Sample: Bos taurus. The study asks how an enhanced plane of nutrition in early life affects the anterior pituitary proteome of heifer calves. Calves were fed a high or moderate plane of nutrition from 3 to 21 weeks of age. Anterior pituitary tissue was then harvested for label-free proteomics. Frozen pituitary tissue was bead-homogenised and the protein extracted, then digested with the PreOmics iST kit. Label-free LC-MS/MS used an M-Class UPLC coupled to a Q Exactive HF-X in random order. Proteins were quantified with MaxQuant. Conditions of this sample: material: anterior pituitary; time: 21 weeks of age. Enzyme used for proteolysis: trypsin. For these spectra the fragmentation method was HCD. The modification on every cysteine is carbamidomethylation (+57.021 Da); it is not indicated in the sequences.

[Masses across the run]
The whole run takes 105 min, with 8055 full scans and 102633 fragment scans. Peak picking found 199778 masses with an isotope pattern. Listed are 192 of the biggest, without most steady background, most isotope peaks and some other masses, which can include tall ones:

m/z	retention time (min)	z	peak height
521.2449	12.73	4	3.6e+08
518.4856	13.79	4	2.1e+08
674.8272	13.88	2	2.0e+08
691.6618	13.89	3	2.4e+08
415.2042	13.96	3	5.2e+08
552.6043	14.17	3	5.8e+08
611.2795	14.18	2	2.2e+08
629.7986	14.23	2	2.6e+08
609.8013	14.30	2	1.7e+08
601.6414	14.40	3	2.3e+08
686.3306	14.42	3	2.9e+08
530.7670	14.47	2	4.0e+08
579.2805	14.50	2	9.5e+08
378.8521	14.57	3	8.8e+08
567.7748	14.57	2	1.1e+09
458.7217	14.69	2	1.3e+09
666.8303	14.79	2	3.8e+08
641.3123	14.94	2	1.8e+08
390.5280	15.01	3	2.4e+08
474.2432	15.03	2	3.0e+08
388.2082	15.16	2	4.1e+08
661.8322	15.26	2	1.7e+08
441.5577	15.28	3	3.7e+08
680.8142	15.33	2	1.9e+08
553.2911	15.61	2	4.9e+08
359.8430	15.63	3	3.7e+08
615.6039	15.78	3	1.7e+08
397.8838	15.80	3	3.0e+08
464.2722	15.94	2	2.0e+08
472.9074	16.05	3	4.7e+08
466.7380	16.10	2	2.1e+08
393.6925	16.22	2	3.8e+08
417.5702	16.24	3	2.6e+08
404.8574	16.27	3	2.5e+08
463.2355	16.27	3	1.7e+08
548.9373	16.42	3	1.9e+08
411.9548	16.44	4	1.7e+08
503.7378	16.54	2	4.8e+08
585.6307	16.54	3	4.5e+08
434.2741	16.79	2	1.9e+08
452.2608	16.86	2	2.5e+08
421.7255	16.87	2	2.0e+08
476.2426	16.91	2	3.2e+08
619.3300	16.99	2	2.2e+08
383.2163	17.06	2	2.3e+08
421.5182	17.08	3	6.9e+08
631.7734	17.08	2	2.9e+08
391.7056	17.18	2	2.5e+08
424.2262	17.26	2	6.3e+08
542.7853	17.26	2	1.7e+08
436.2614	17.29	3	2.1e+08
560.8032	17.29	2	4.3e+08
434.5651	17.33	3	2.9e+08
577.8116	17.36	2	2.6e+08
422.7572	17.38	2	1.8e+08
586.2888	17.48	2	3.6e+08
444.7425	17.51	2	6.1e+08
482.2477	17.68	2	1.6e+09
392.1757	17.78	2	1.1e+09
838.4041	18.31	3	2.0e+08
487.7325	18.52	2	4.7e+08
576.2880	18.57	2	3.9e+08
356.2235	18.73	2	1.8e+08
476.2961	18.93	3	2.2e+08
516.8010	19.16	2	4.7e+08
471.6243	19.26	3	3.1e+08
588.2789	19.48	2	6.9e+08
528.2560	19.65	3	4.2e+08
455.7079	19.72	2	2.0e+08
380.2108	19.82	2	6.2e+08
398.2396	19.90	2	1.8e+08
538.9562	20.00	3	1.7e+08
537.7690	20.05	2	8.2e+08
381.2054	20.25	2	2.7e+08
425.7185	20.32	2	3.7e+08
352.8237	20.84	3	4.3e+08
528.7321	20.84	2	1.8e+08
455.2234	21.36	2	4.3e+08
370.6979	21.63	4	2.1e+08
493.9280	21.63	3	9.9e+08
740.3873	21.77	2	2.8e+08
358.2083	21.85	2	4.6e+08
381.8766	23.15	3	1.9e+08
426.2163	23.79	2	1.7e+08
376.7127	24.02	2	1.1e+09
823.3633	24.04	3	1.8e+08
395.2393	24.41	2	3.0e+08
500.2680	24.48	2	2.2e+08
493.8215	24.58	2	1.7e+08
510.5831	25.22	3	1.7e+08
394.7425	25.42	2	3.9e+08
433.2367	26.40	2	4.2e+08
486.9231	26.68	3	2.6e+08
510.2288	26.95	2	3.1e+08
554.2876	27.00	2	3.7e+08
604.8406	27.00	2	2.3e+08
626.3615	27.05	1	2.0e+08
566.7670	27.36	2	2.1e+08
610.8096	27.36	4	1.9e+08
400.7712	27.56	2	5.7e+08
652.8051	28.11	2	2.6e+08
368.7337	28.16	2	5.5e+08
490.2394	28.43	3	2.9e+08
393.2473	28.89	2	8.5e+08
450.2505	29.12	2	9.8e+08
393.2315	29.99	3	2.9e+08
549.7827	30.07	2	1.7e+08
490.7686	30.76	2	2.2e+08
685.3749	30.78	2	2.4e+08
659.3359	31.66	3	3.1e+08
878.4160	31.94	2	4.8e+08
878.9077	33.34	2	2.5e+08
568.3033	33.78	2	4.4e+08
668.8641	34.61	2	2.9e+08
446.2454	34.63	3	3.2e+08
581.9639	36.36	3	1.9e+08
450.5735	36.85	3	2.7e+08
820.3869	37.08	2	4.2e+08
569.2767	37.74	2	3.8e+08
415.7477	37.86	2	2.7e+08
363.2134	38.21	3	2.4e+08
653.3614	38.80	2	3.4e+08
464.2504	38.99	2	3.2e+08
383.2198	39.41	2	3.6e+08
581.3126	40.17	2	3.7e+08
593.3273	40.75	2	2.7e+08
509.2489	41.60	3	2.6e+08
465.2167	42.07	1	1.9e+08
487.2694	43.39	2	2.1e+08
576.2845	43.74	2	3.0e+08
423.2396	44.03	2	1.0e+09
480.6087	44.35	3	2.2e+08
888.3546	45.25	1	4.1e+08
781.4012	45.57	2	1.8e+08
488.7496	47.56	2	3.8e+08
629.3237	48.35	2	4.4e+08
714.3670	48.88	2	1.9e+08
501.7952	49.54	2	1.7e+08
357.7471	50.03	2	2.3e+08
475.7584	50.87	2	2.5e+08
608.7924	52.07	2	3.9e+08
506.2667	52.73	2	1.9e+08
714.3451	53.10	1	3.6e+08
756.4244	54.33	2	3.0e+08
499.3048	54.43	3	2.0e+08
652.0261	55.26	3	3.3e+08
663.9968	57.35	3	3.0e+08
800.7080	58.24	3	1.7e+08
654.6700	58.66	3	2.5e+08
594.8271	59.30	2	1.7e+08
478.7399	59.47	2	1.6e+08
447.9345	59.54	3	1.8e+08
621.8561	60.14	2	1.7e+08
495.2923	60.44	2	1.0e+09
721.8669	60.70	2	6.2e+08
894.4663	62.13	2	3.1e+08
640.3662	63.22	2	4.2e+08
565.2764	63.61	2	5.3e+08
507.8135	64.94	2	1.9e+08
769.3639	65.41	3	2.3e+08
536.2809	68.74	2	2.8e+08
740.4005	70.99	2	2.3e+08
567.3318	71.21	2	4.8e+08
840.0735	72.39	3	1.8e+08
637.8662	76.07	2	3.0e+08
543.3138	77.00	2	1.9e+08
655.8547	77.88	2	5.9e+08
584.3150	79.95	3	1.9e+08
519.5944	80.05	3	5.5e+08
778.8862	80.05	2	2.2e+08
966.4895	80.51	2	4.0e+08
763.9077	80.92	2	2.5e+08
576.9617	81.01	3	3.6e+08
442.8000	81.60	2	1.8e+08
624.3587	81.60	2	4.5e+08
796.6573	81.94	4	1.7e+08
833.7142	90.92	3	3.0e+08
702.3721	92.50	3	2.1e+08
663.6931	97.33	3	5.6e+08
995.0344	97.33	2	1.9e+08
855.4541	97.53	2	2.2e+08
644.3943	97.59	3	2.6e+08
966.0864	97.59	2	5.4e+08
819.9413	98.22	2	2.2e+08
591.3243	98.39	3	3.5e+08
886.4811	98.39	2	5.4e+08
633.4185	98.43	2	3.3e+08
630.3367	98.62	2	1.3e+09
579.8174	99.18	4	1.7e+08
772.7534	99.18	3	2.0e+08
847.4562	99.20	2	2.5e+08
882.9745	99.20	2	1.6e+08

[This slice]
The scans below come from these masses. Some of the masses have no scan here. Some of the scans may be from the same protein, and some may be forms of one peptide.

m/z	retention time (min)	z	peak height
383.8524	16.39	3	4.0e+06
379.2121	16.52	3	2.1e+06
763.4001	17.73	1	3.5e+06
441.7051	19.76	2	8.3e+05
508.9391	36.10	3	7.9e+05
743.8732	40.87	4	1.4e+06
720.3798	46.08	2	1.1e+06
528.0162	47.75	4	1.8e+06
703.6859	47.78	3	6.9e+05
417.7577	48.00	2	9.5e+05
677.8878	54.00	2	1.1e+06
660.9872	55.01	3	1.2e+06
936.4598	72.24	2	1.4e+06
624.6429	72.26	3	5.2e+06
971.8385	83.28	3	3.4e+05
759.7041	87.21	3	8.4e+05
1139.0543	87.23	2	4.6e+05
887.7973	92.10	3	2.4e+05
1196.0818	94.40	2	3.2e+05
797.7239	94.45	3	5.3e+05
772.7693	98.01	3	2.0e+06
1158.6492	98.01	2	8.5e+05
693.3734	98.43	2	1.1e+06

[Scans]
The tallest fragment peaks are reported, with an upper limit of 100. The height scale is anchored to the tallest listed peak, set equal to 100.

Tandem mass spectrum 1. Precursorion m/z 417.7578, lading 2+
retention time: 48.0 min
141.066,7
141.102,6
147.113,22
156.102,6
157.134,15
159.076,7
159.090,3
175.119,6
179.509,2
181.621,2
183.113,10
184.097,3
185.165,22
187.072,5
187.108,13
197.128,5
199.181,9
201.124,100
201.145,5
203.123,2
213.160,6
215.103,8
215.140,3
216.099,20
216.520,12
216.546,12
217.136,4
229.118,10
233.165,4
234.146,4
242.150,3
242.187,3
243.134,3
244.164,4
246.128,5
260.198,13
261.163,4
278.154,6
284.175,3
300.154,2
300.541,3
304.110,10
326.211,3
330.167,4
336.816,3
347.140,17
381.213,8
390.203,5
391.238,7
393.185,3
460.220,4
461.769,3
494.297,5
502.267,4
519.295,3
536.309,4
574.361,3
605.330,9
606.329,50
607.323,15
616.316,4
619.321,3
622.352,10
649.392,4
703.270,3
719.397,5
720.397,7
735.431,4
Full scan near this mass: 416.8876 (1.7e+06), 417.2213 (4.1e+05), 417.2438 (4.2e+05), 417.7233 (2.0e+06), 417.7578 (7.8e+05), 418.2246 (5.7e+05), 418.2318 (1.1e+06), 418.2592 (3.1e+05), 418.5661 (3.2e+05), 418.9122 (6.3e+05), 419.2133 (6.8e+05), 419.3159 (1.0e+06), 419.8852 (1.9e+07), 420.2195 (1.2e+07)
Interpretation: VLQIFSK
Confidence: near certain, 98%
From: non-specific serine/threonine protein kinase (MAPKAPK2, F1MCX5)
Peaks accounted for:
185.165 a2
147.113 y1
622.352 y5
605.330 y5-NH3
381.213 y3
213.160 b2
494.297 y4
735.431 y6
234.146 y2

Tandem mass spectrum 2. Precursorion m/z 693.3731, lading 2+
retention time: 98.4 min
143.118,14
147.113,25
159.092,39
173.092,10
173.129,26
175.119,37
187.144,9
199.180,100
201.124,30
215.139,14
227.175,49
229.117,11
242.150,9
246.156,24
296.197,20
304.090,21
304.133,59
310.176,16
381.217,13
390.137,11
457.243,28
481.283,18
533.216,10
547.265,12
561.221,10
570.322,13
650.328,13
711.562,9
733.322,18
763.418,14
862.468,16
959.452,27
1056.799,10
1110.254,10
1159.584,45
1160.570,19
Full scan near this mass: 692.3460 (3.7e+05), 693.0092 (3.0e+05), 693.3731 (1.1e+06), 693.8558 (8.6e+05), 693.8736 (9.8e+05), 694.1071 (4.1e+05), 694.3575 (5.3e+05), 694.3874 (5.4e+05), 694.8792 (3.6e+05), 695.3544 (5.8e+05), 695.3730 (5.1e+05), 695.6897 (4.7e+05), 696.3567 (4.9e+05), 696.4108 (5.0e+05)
Interpretation: LLSIEEMLFYK
Confidence: near certain, 99%
From: Fucose-1-phosphate guanylyltransferase (FPGT, E1B9U5)
Peaks accounted for:
199.180 a2
227.175 b2
457.243 y3
959.452 y7
147.113 y1
296.197 b3-H2O
310.176 y2
570.322 y4

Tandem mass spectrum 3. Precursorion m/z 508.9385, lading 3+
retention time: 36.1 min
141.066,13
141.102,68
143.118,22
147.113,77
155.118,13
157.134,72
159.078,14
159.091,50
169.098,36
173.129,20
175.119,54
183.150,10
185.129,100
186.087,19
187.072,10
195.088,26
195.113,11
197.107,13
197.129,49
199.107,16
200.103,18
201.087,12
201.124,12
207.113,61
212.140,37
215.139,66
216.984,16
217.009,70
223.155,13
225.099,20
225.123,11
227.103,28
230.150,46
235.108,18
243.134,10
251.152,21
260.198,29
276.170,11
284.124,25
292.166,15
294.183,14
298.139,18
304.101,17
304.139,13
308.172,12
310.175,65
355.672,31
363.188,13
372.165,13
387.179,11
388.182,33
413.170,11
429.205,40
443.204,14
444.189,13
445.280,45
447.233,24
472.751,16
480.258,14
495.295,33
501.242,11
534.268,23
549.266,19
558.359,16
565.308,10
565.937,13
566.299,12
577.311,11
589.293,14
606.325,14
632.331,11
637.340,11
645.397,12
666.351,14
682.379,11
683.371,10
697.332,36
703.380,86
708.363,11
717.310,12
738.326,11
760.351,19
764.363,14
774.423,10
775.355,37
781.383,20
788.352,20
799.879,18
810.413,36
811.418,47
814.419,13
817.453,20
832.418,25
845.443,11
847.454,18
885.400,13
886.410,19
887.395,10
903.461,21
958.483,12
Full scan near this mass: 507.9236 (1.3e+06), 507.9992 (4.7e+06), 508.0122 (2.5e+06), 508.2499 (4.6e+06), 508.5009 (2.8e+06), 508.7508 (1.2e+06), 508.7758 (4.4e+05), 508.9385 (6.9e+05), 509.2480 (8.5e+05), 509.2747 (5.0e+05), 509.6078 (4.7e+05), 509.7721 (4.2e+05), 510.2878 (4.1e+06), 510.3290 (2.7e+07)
Interpretation: HIQELSGDSIGQIK
Confidence: very likely, 90%
From: Uroporphyrinogen III synthase (UROS, A0A3Q1LK40)
Peaks accounted for:
147.113 y1
445.280 y4
260.198 y2
251.152 b2
817.453 y8
558.359 y5
223.155 a2
645.397 y6
708.363 b6

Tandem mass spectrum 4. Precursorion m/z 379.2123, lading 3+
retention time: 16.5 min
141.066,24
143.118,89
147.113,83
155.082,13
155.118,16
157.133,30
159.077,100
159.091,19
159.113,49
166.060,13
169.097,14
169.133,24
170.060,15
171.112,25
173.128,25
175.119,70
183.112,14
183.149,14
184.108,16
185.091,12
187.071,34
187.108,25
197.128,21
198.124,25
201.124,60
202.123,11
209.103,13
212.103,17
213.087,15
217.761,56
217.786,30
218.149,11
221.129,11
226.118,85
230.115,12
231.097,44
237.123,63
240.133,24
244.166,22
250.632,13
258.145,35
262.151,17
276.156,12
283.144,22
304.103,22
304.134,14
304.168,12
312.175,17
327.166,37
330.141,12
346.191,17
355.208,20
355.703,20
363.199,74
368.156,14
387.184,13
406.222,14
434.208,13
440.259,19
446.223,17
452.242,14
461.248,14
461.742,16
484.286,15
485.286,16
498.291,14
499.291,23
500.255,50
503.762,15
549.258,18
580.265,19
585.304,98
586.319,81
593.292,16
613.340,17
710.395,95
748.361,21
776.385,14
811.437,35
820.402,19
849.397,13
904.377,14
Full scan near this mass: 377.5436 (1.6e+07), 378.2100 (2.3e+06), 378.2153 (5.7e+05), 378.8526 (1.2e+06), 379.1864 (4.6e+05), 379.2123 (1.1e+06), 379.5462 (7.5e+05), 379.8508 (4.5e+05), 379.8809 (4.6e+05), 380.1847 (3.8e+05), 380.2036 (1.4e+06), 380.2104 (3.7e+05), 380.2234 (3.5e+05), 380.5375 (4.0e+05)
Interpretation: VPQTPLHTSR
Confidence: near certain, 99%
From: non-specific serine/threonine protein kinase (MAPKAPK2, F1MCX5)
Peaks accounted for:
710.395 y6
363.199 y3
175.119 y1
500.255 y4
327.166 int PQT
811.437 y7
169.133 a2
197.128 b2
355.703 y6^2
613.340 y5
262.151 y2
346.191 y9^3
461.742 y8-NH3^2
406.222 y7^2
461.248 y8-H2O^2
250.632 y4^2

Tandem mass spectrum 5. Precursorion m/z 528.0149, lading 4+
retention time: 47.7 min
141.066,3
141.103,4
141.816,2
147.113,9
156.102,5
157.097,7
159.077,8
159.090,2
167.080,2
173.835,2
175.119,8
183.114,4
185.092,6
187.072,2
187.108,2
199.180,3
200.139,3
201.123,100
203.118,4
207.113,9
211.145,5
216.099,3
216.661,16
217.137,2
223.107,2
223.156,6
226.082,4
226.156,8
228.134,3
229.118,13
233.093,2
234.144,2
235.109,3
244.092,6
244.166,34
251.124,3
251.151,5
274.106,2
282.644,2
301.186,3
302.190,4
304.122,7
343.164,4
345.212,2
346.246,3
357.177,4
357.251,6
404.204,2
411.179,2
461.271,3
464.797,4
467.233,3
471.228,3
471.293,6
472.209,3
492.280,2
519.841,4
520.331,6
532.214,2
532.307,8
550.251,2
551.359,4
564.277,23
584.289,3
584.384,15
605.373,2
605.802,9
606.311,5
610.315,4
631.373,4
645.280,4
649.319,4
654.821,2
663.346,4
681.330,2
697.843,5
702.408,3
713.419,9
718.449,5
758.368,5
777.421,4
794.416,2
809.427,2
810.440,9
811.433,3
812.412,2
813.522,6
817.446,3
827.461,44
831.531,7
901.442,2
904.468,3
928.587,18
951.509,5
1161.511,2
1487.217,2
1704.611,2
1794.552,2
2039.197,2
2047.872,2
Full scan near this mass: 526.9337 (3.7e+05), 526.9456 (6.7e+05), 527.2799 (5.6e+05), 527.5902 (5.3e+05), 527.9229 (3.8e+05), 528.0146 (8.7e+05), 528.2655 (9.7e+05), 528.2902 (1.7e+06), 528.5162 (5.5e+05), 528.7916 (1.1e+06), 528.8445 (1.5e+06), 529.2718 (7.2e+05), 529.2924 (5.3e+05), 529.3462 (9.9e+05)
Interpretation: AYCHILLGNYSDAVADAKK
Confidence: very likely, 90%
From: Protein SGT1 homolog (SUGT1, Q2KIK0)
Peaks accounted for:
207.113 a2
147.113 y1
532.307 y5
758.368 b6
631.373 y6
645.280 b5
904.468 y9
346.246 y3
235.109 b2
461.271 y4
817.446 y8
702.408 y7

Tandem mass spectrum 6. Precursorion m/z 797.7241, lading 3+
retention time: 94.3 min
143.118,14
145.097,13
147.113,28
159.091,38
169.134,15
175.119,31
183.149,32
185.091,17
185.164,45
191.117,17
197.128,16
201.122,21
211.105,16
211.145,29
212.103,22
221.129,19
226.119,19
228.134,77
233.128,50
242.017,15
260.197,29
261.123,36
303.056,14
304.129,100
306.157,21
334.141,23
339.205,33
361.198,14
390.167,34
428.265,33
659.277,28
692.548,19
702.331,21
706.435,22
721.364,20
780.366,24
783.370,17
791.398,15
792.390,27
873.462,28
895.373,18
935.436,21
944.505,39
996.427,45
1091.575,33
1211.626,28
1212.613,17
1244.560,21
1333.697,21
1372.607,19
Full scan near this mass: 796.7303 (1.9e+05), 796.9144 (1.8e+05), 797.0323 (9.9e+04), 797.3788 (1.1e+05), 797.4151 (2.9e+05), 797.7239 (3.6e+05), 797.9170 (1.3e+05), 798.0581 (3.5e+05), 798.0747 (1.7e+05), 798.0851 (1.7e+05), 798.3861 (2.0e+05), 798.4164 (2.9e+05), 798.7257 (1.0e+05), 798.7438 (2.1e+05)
Interpretation: ATSNGPPLAPLQTFTDEEMMIK
Confidence: very likely, 90%
From: Short/branched chain specific acyl-CoA dehydrogenase, mitochondrial (ACADSB, Q5EAD4)
Peaks accounted for:
996.427 y8
339.205 int PLQ
260.197 y2
147.113 y1
792.390 b9-NH3
780.366 y6
1244.560 y10
721.364 b8-NH3
1372.607 y11
895.373 y7
783.370 y13-NH3^2
791.398 b9-H2O
145.097 a2

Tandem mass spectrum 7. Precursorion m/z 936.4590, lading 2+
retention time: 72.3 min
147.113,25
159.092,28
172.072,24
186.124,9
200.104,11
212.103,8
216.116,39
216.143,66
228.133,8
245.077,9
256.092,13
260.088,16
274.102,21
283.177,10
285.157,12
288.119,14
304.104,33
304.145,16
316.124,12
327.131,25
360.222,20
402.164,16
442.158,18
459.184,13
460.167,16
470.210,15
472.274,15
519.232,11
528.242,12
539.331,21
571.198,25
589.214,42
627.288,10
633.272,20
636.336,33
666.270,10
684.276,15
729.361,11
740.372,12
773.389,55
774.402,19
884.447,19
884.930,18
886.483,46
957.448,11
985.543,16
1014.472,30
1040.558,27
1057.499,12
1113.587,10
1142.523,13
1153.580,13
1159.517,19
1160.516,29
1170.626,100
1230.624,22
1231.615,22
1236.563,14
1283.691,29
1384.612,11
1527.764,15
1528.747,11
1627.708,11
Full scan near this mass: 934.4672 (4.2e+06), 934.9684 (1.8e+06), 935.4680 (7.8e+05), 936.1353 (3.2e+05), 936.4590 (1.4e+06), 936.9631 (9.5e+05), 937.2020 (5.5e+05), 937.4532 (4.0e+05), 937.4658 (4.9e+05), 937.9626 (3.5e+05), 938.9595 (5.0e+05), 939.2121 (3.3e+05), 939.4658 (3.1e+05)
Interpretation: GDTADEIGQVLHFENVK
Confidence: near certain, 99%
From: Serpin B5 (SERPINB5, A0A3Q1NF64)
Peaks accounted for:
1170.626 y10
773.389 y6
886.483 y7
589.214 b6
636.336 y5
1283.691 y11
147.113 y1
571.198 b6-H2O
327.131 b4-H2O
274.102 b3
360.222 y3
442.158 b5-H2O
985.543 y8
460.167 b5
684.276 b7-H2O
1527.764 y13
288.119 int DTA
1236.563 b12
256.092 b3-H2O
1153.580 y10-NH3
285.157 int GQV
1113.587 y9
245.077 int DE
228.133 int QV

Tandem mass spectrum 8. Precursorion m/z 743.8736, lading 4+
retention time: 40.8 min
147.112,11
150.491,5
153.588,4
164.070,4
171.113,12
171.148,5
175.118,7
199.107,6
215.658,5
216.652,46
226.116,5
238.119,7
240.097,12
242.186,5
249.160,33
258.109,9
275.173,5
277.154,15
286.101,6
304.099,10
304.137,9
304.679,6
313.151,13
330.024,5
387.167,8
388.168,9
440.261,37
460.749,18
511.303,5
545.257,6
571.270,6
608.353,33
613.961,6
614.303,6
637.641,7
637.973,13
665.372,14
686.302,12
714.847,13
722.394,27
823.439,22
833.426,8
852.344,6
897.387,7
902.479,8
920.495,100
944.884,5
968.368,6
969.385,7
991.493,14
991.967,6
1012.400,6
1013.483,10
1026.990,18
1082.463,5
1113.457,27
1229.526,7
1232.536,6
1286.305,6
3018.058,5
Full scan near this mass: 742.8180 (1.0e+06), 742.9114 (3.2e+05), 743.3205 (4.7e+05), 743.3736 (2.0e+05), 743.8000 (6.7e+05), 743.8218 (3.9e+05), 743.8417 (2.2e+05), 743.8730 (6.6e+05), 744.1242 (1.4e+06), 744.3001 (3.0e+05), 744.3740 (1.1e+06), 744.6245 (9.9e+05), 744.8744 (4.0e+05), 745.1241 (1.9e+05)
Interpretation: [+42.0106]-MQRPEAWPRPHPGEGAAAAPTGGPAPPAR
Confidence: very likely, 90%
From: Coatomer subunit zeta (COPZ2, A0AAA9TP39)
Peaks accounted for:
920.495 y10
440.261 y4
608.353 y6
722.394 y8
823.439 y9
460.749 y10^2
1026.990 b19^2
991.493 parent^3
665.372 y7
313.151 int PTGG
637.973 b17^3 iso1
714.847 b11^2
240.097 int EGA-H2O
171.113 int PT-CO
258.109 int EGA
902.479 y10-H2O
387.167 int EAW
175.118 y1
637.641 b17^3
613.961 b16^3
571.270 b14^3
304.679 y6^2
199.107 int PT
511.303 y5
226.116 int GPA

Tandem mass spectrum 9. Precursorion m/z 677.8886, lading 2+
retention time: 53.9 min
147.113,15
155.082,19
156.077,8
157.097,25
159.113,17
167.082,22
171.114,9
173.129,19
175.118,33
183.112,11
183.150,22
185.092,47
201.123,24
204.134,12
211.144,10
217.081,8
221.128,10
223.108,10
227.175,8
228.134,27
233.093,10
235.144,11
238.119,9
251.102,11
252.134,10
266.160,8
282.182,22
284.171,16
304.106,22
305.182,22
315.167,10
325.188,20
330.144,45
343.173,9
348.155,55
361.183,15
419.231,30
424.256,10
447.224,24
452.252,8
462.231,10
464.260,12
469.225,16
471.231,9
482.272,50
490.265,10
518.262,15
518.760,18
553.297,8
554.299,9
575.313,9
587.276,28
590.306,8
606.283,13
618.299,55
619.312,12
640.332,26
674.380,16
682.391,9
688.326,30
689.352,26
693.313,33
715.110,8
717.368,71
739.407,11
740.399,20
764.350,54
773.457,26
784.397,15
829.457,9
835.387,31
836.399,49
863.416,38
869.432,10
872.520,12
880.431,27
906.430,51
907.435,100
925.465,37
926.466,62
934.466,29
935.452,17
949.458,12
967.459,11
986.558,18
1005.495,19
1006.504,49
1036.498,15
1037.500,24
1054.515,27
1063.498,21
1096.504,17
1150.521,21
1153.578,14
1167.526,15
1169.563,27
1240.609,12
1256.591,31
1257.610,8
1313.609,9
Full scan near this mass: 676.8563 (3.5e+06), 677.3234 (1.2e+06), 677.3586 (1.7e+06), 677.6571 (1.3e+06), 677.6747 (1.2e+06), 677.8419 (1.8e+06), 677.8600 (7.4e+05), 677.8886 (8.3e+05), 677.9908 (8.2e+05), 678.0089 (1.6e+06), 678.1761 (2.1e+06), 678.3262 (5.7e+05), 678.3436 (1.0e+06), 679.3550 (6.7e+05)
Interpretation: GTPLNVVVLNNSK
Confidence: very likely, 90%
From: Fucose-1-phosphate guanylyltransferase (FPGT, E1B9U5)
Peaks accounted for:
228.134 a3
773.457 y7
986.558 y9
674.380 y6
147.113 y1
872.520 y8
462.231 y4
575.313 y5
238.119 b3-H2O
Probably mixed in: LSVQGEVSTFTGK (2+), giving b2 201.123, y2 204.134, y3 305.182, y4 452.252, y5 553.297, y6 640.332, y9 925.465

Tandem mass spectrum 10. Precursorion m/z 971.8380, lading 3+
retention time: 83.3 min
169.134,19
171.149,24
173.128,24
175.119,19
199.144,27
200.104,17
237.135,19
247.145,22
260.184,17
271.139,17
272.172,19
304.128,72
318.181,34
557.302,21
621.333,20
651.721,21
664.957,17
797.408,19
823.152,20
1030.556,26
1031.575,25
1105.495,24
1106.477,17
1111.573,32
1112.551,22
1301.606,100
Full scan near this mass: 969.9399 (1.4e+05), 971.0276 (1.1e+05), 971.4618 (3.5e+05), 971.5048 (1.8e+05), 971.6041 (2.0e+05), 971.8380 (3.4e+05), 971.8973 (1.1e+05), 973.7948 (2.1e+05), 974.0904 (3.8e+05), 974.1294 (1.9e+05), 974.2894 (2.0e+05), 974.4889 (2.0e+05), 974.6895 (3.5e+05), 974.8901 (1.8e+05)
Interpretation: FVAIGPTTAQALAAQGLPVSCTAESPTPR via the M+2 peak
Confidence: very likely, 90%
From: Uroporphyrinogen III synthase (UROS, A0A3Q1LK40)
Peaks accounted for:
1301.606 y12
318.181 b3
1105.495 y10
247.145 b2
557.302 y5
175.119 y1
272.172 y2
271.139 int AQA

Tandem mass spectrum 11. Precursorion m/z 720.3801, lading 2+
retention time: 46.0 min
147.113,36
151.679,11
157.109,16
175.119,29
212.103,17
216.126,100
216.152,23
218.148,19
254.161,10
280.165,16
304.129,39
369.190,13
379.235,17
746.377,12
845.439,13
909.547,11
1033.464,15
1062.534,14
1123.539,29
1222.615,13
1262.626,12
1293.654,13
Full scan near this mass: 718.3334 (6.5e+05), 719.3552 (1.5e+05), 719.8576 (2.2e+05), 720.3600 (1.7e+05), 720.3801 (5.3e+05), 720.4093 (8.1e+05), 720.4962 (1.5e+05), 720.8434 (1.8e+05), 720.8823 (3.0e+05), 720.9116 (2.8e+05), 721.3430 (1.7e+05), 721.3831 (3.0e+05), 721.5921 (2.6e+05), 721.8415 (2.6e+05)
Interpretation: RPDITYVYDVAK
Confidence: near certain, 99%
From: NEK6-subfamily protein kinase (NEK7, A0AAA9TMM9)
Peaks accounted for:
147.113 y1
1123.539 b9
218.148 y2
1222.615 b10
1293.654 b11
845.439 b7
369.190 b3
746.377 b6
254.161 b2

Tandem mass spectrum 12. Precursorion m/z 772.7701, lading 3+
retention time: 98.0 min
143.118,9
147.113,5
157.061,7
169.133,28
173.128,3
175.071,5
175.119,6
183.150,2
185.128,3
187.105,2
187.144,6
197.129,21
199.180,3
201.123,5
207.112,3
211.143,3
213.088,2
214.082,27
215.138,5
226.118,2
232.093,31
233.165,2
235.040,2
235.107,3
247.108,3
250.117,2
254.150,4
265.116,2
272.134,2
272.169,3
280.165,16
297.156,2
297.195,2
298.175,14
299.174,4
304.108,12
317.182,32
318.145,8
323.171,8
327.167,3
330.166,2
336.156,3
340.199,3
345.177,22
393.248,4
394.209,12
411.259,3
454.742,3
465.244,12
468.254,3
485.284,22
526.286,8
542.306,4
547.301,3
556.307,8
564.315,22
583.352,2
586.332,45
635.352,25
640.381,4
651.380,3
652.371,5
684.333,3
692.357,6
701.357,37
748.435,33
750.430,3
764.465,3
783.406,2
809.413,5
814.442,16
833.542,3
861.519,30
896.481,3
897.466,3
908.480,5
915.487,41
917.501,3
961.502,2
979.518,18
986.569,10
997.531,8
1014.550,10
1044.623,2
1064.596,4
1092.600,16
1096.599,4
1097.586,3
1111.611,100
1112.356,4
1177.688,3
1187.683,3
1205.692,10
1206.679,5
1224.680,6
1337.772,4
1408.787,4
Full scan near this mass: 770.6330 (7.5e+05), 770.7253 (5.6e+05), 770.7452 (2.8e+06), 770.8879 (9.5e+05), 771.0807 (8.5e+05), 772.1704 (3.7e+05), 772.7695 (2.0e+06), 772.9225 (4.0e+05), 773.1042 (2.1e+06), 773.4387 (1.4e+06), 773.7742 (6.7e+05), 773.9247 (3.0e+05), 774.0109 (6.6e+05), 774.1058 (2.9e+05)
Interpretation: SSGLPPGAAAVALLPVTLDTPVNR
Confidence: near certain, 99%
From: Dihydropteridine reductase (QDPR, Q3T0Z7)
Peaks accounted for:
1111.611 y10
586.332 y5
915.487 y8
701.357 y6
317.182 a4
232.093 b3
169.133 int PV-CO
214.082 b3-H2O
485.284 y4
345.177 b4
197.129 int PV
979.518 b12
814.442 y7
280.165 int PVT-H2O
1092.600 b13
298.175 int PVT
394.209 int PPGAA
465.244 int PPGAAA
986.569 y20^2
1205.692 b14
1014.550 y9
323.171 int PPGA
997.531 y9-NH3
556.307 y10^2
526.286 int PVTLD
157.061 b2-H2O
187.144 int TL-CO
175.119 y1
1224.680 y11
215.138 int TL
1206.679 y11-H2O
809.413 b10
201.123 int VT
175.071 b2
908.480 b11
1337.772 y12
173.128 int VT-CO
897.466 y8-H2O
185.128 int AL
1177.688 a14
547.301 y10-H2O^2
327.167 b4-H2O
411.259 int LPVT
1187.683 b14-H2O
211.143 int LP
468.254 y4-NH3
684.333 y6-NH3
297.156 int PGAA
961.502 b12-H2O
226.118 int PGA
330.166 int TLD
272.134 y2-NH3
183.150 int LP-CO

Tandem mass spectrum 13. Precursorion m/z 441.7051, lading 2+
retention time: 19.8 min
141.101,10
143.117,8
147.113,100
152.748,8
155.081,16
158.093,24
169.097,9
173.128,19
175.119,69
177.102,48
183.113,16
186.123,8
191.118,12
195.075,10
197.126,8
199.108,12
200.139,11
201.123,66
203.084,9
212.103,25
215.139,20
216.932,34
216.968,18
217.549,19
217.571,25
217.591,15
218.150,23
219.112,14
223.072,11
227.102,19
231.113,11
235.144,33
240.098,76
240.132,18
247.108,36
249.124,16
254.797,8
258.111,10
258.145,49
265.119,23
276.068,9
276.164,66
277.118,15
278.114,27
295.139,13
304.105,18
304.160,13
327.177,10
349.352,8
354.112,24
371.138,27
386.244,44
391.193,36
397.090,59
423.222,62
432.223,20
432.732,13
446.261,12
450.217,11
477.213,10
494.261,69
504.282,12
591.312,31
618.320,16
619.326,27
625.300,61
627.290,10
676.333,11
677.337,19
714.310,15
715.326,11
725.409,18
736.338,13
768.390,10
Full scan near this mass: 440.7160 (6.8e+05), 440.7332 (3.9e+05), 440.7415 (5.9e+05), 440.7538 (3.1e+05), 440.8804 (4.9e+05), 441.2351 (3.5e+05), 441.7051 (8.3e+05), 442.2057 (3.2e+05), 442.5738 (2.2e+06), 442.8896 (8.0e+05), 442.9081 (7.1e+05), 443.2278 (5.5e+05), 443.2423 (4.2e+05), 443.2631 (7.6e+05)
Interpretation: EQMAFEK
Confidence: very likely, 85%
From: Coatomer subunit zeta (COPZ2, A0AAA9TP39)
Peaks accounted for:
147.113 y1
240.098 b2-H2O
494.261 y4
423.222 y3
625.300 y5
258.145 y2-H2O
371.138 b3-H2O
736.338 y6-NH3
258.111 b2

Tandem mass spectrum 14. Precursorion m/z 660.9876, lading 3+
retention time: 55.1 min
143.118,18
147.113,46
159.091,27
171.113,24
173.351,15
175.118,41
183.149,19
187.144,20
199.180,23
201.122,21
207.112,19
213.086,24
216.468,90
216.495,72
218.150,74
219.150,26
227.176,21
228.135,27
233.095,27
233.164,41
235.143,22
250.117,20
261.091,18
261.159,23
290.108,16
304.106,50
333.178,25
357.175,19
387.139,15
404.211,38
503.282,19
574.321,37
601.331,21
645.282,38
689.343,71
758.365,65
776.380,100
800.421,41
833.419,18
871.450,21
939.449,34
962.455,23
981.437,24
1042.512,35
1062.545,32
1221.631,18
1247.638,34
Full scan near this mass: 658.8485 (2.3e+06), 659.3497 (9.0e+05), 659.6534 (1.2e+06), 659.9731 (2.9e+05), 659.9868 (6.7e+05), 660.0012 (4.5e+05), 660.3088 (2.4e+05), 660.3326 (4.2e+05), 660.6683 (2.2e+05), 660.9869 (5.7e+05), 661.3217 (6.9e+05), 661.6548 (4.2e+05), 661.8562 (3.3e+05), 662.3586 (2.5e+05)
Compared with scan 5, the neutral mass is about 128.09 Da lighter. Recurring here: that scan's b5, b6 and y1. Moved by the same mass: scan 5's y3 to 218.150 (y2 here), y4 to 333.178 (y3 here), y5 to 404.211 (y4 here), y6 to 503.282 (y5 here), y7 to 574.321 (y6 here).
Interpretation: AYCHILLGNYSDAVADAK
Confidence: near certain, 99%
From: Protein SGT1 homolog (SUGT1, Q2KIK0)
Peaks accounted for:
776.380 y8
218.150 y2
689.343 y7
758.365 b6
147.113 y1
645.282 b5
404.211 y4
574.321 y6
1042.512 b9
939.449 y9
333.178 y3
171.113 int LG
199.180 int IL-CO
227.176 int IL
871.450 b7
201.122 y2-NH3
503.282 y5
357.175 int DAVA
207.112 a2
143.118 int LG-CO

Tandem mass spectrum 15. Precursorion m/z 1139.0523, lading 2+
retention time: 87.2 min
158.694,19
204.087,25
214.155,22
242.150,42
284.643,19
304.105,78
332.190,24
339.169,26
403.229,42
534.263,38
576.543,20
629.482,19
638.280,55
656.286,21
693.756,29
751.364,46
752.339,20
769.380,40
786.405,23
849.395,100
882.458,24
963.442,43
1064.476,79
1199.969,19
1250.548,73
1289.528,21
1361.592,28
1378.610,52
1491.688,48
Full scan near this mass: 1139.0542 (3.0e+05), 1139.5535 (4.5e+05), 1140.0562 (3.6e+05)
Interpretation: QLNSETLLQWTNPSMMANAK
Confidence: near certain, 99%
From: Serpin B5 (SERPINB5, A0A3Q1NF64)
Peaks accounted for:
849.395 y8
1064.476 y10
1250.548 y11
1378.610 y12
1491.688 y13
963.442 y9
403.229 y4
242.150 b2
769.380 b7-NH3
534.263 y5
1361.592 y12-NH3
339.169 b3-NH3
332.190 y3
882.458 b8-NH3
786.405 b7
214.155 a2
656.286 b6-NH3
752.339 y7

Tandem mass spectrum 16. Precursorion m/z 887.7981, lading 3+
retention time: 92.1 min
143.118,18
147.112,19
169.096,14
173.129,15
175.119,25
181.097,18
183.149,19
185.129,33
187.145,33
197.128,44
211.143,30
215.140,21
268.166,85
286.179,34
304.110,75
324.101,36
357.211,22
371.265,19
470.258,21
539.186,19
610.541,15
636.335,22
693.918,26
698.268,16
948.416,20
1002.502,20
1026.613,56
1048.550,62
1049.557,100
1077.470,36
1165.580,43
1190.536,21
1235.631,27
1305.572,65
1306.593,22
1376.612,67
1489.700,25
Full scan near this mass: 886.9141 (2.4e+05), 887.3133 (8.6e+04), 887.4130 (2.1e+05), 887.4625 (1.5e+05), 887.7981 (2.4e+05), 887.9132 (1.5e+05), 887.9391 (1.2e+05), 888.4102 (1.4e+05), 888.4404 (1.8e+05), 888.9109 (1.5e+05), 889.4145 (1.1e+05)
Interpretation: not identified

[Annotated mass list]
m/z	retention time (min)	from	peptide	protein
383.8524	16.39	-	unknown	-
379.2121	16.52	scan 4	VPQTPLHTSR	MAPKAPK2
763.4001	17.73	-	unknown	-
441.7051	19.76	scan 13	EQMAFEK	COPZ2
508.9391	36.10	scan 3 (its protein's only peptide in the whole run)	HIQELSGDSIGQIK	UROS (rests on one peptide)
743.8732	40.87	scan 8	[+42.0106]-MQRPEAWPRPHPGEGAAAAPTGGPAPPAR	COPZ2
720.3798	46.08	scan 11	RPDITYVYDVAK	NEK7
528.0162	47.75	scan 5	AYCHILLGNYSDAVADAKK	SUGT1
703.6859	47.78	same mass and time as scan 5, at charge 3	AYCHILLGNYSDAVADAKK	SUGT1
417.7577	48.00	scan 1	VLQIFSK	MAPKAPK2
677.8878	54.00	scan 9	GTPLNVVVLNNSK	FPGT
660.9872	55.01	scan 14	AYCHILLGNYSDAVADAK	SUGT1
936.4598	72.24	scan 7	GDTADEIGQVLHFENVK	SERPINB5
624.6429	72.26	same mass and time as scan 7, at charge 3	GDTADEIGQVLHFENVK	SERPINB5
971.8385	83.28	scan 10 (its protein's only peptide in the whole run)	FVAIGPTTAQALAAQGLPVSCTAESPTPR via the M+2 peak	UROS (rests on one peptide)
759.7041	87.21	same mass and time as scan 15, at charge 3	QLNSETLLQWTNPSMMANAK	SERPINB5
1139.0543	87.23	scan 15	QLNSETLLQWTNPSMMANAK	SERPINB5
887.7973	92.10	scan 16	unknown	-
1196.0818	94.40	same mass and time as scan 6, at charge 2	ATSNGPPLAPLQTFTDEEMMIK	ACADSB
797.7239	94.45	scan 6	ATSNGPPLAPLQTFTDEEMMIK	ACADSB
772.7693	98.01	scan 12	SSGLPPGAAAVALLPVTLDTPVNR	QDPR
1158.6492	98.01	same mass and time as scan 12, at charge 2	SSGLPPGAAAVALLPVTLDTPVNR	QDPR
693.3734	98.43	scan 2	LLSIEEMLFYK	FPGT

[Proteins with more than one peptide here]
- Scans 1 and 4: 2 peptides of non-specific serine/threonine protein kinase (MAPKAPK2, F1MCX5). These scans cover residues 87-93 and 376-385 of its 445 residues.
- Scans 2 and 9: 2 peptides of Fucose-1-phosphate guanylyltransferase (FPGT, E1B9U5). These scans cover residues 343-355 and 561-571 of its 600 residues.
- Scans 3 and 10: 2 peptides of Uroporphyrinogen III synthase (UROS, A0A3Q1LK40). These scans cover residues 231-273 of its 288 residues.
- Scans 5 and 14: 2 peptides of Protein SGT1 homolog (SUGT1, Q2KIK0). These scans cover residues 53-71 of its 338 residues.
- Scans 7 and 15: 2 peptides of Serpin B5 (SERPINB5, A0A3Q1NF64). These scans cover residues 92-108 and 293-312 of its 419 residues.
- Scans 8 and 13: 2 peptides of Coatomer subunit zeta (COPZ2, A0AAA9TP39). These scans cover residues 1-29 and 73-79 of its 259 residues.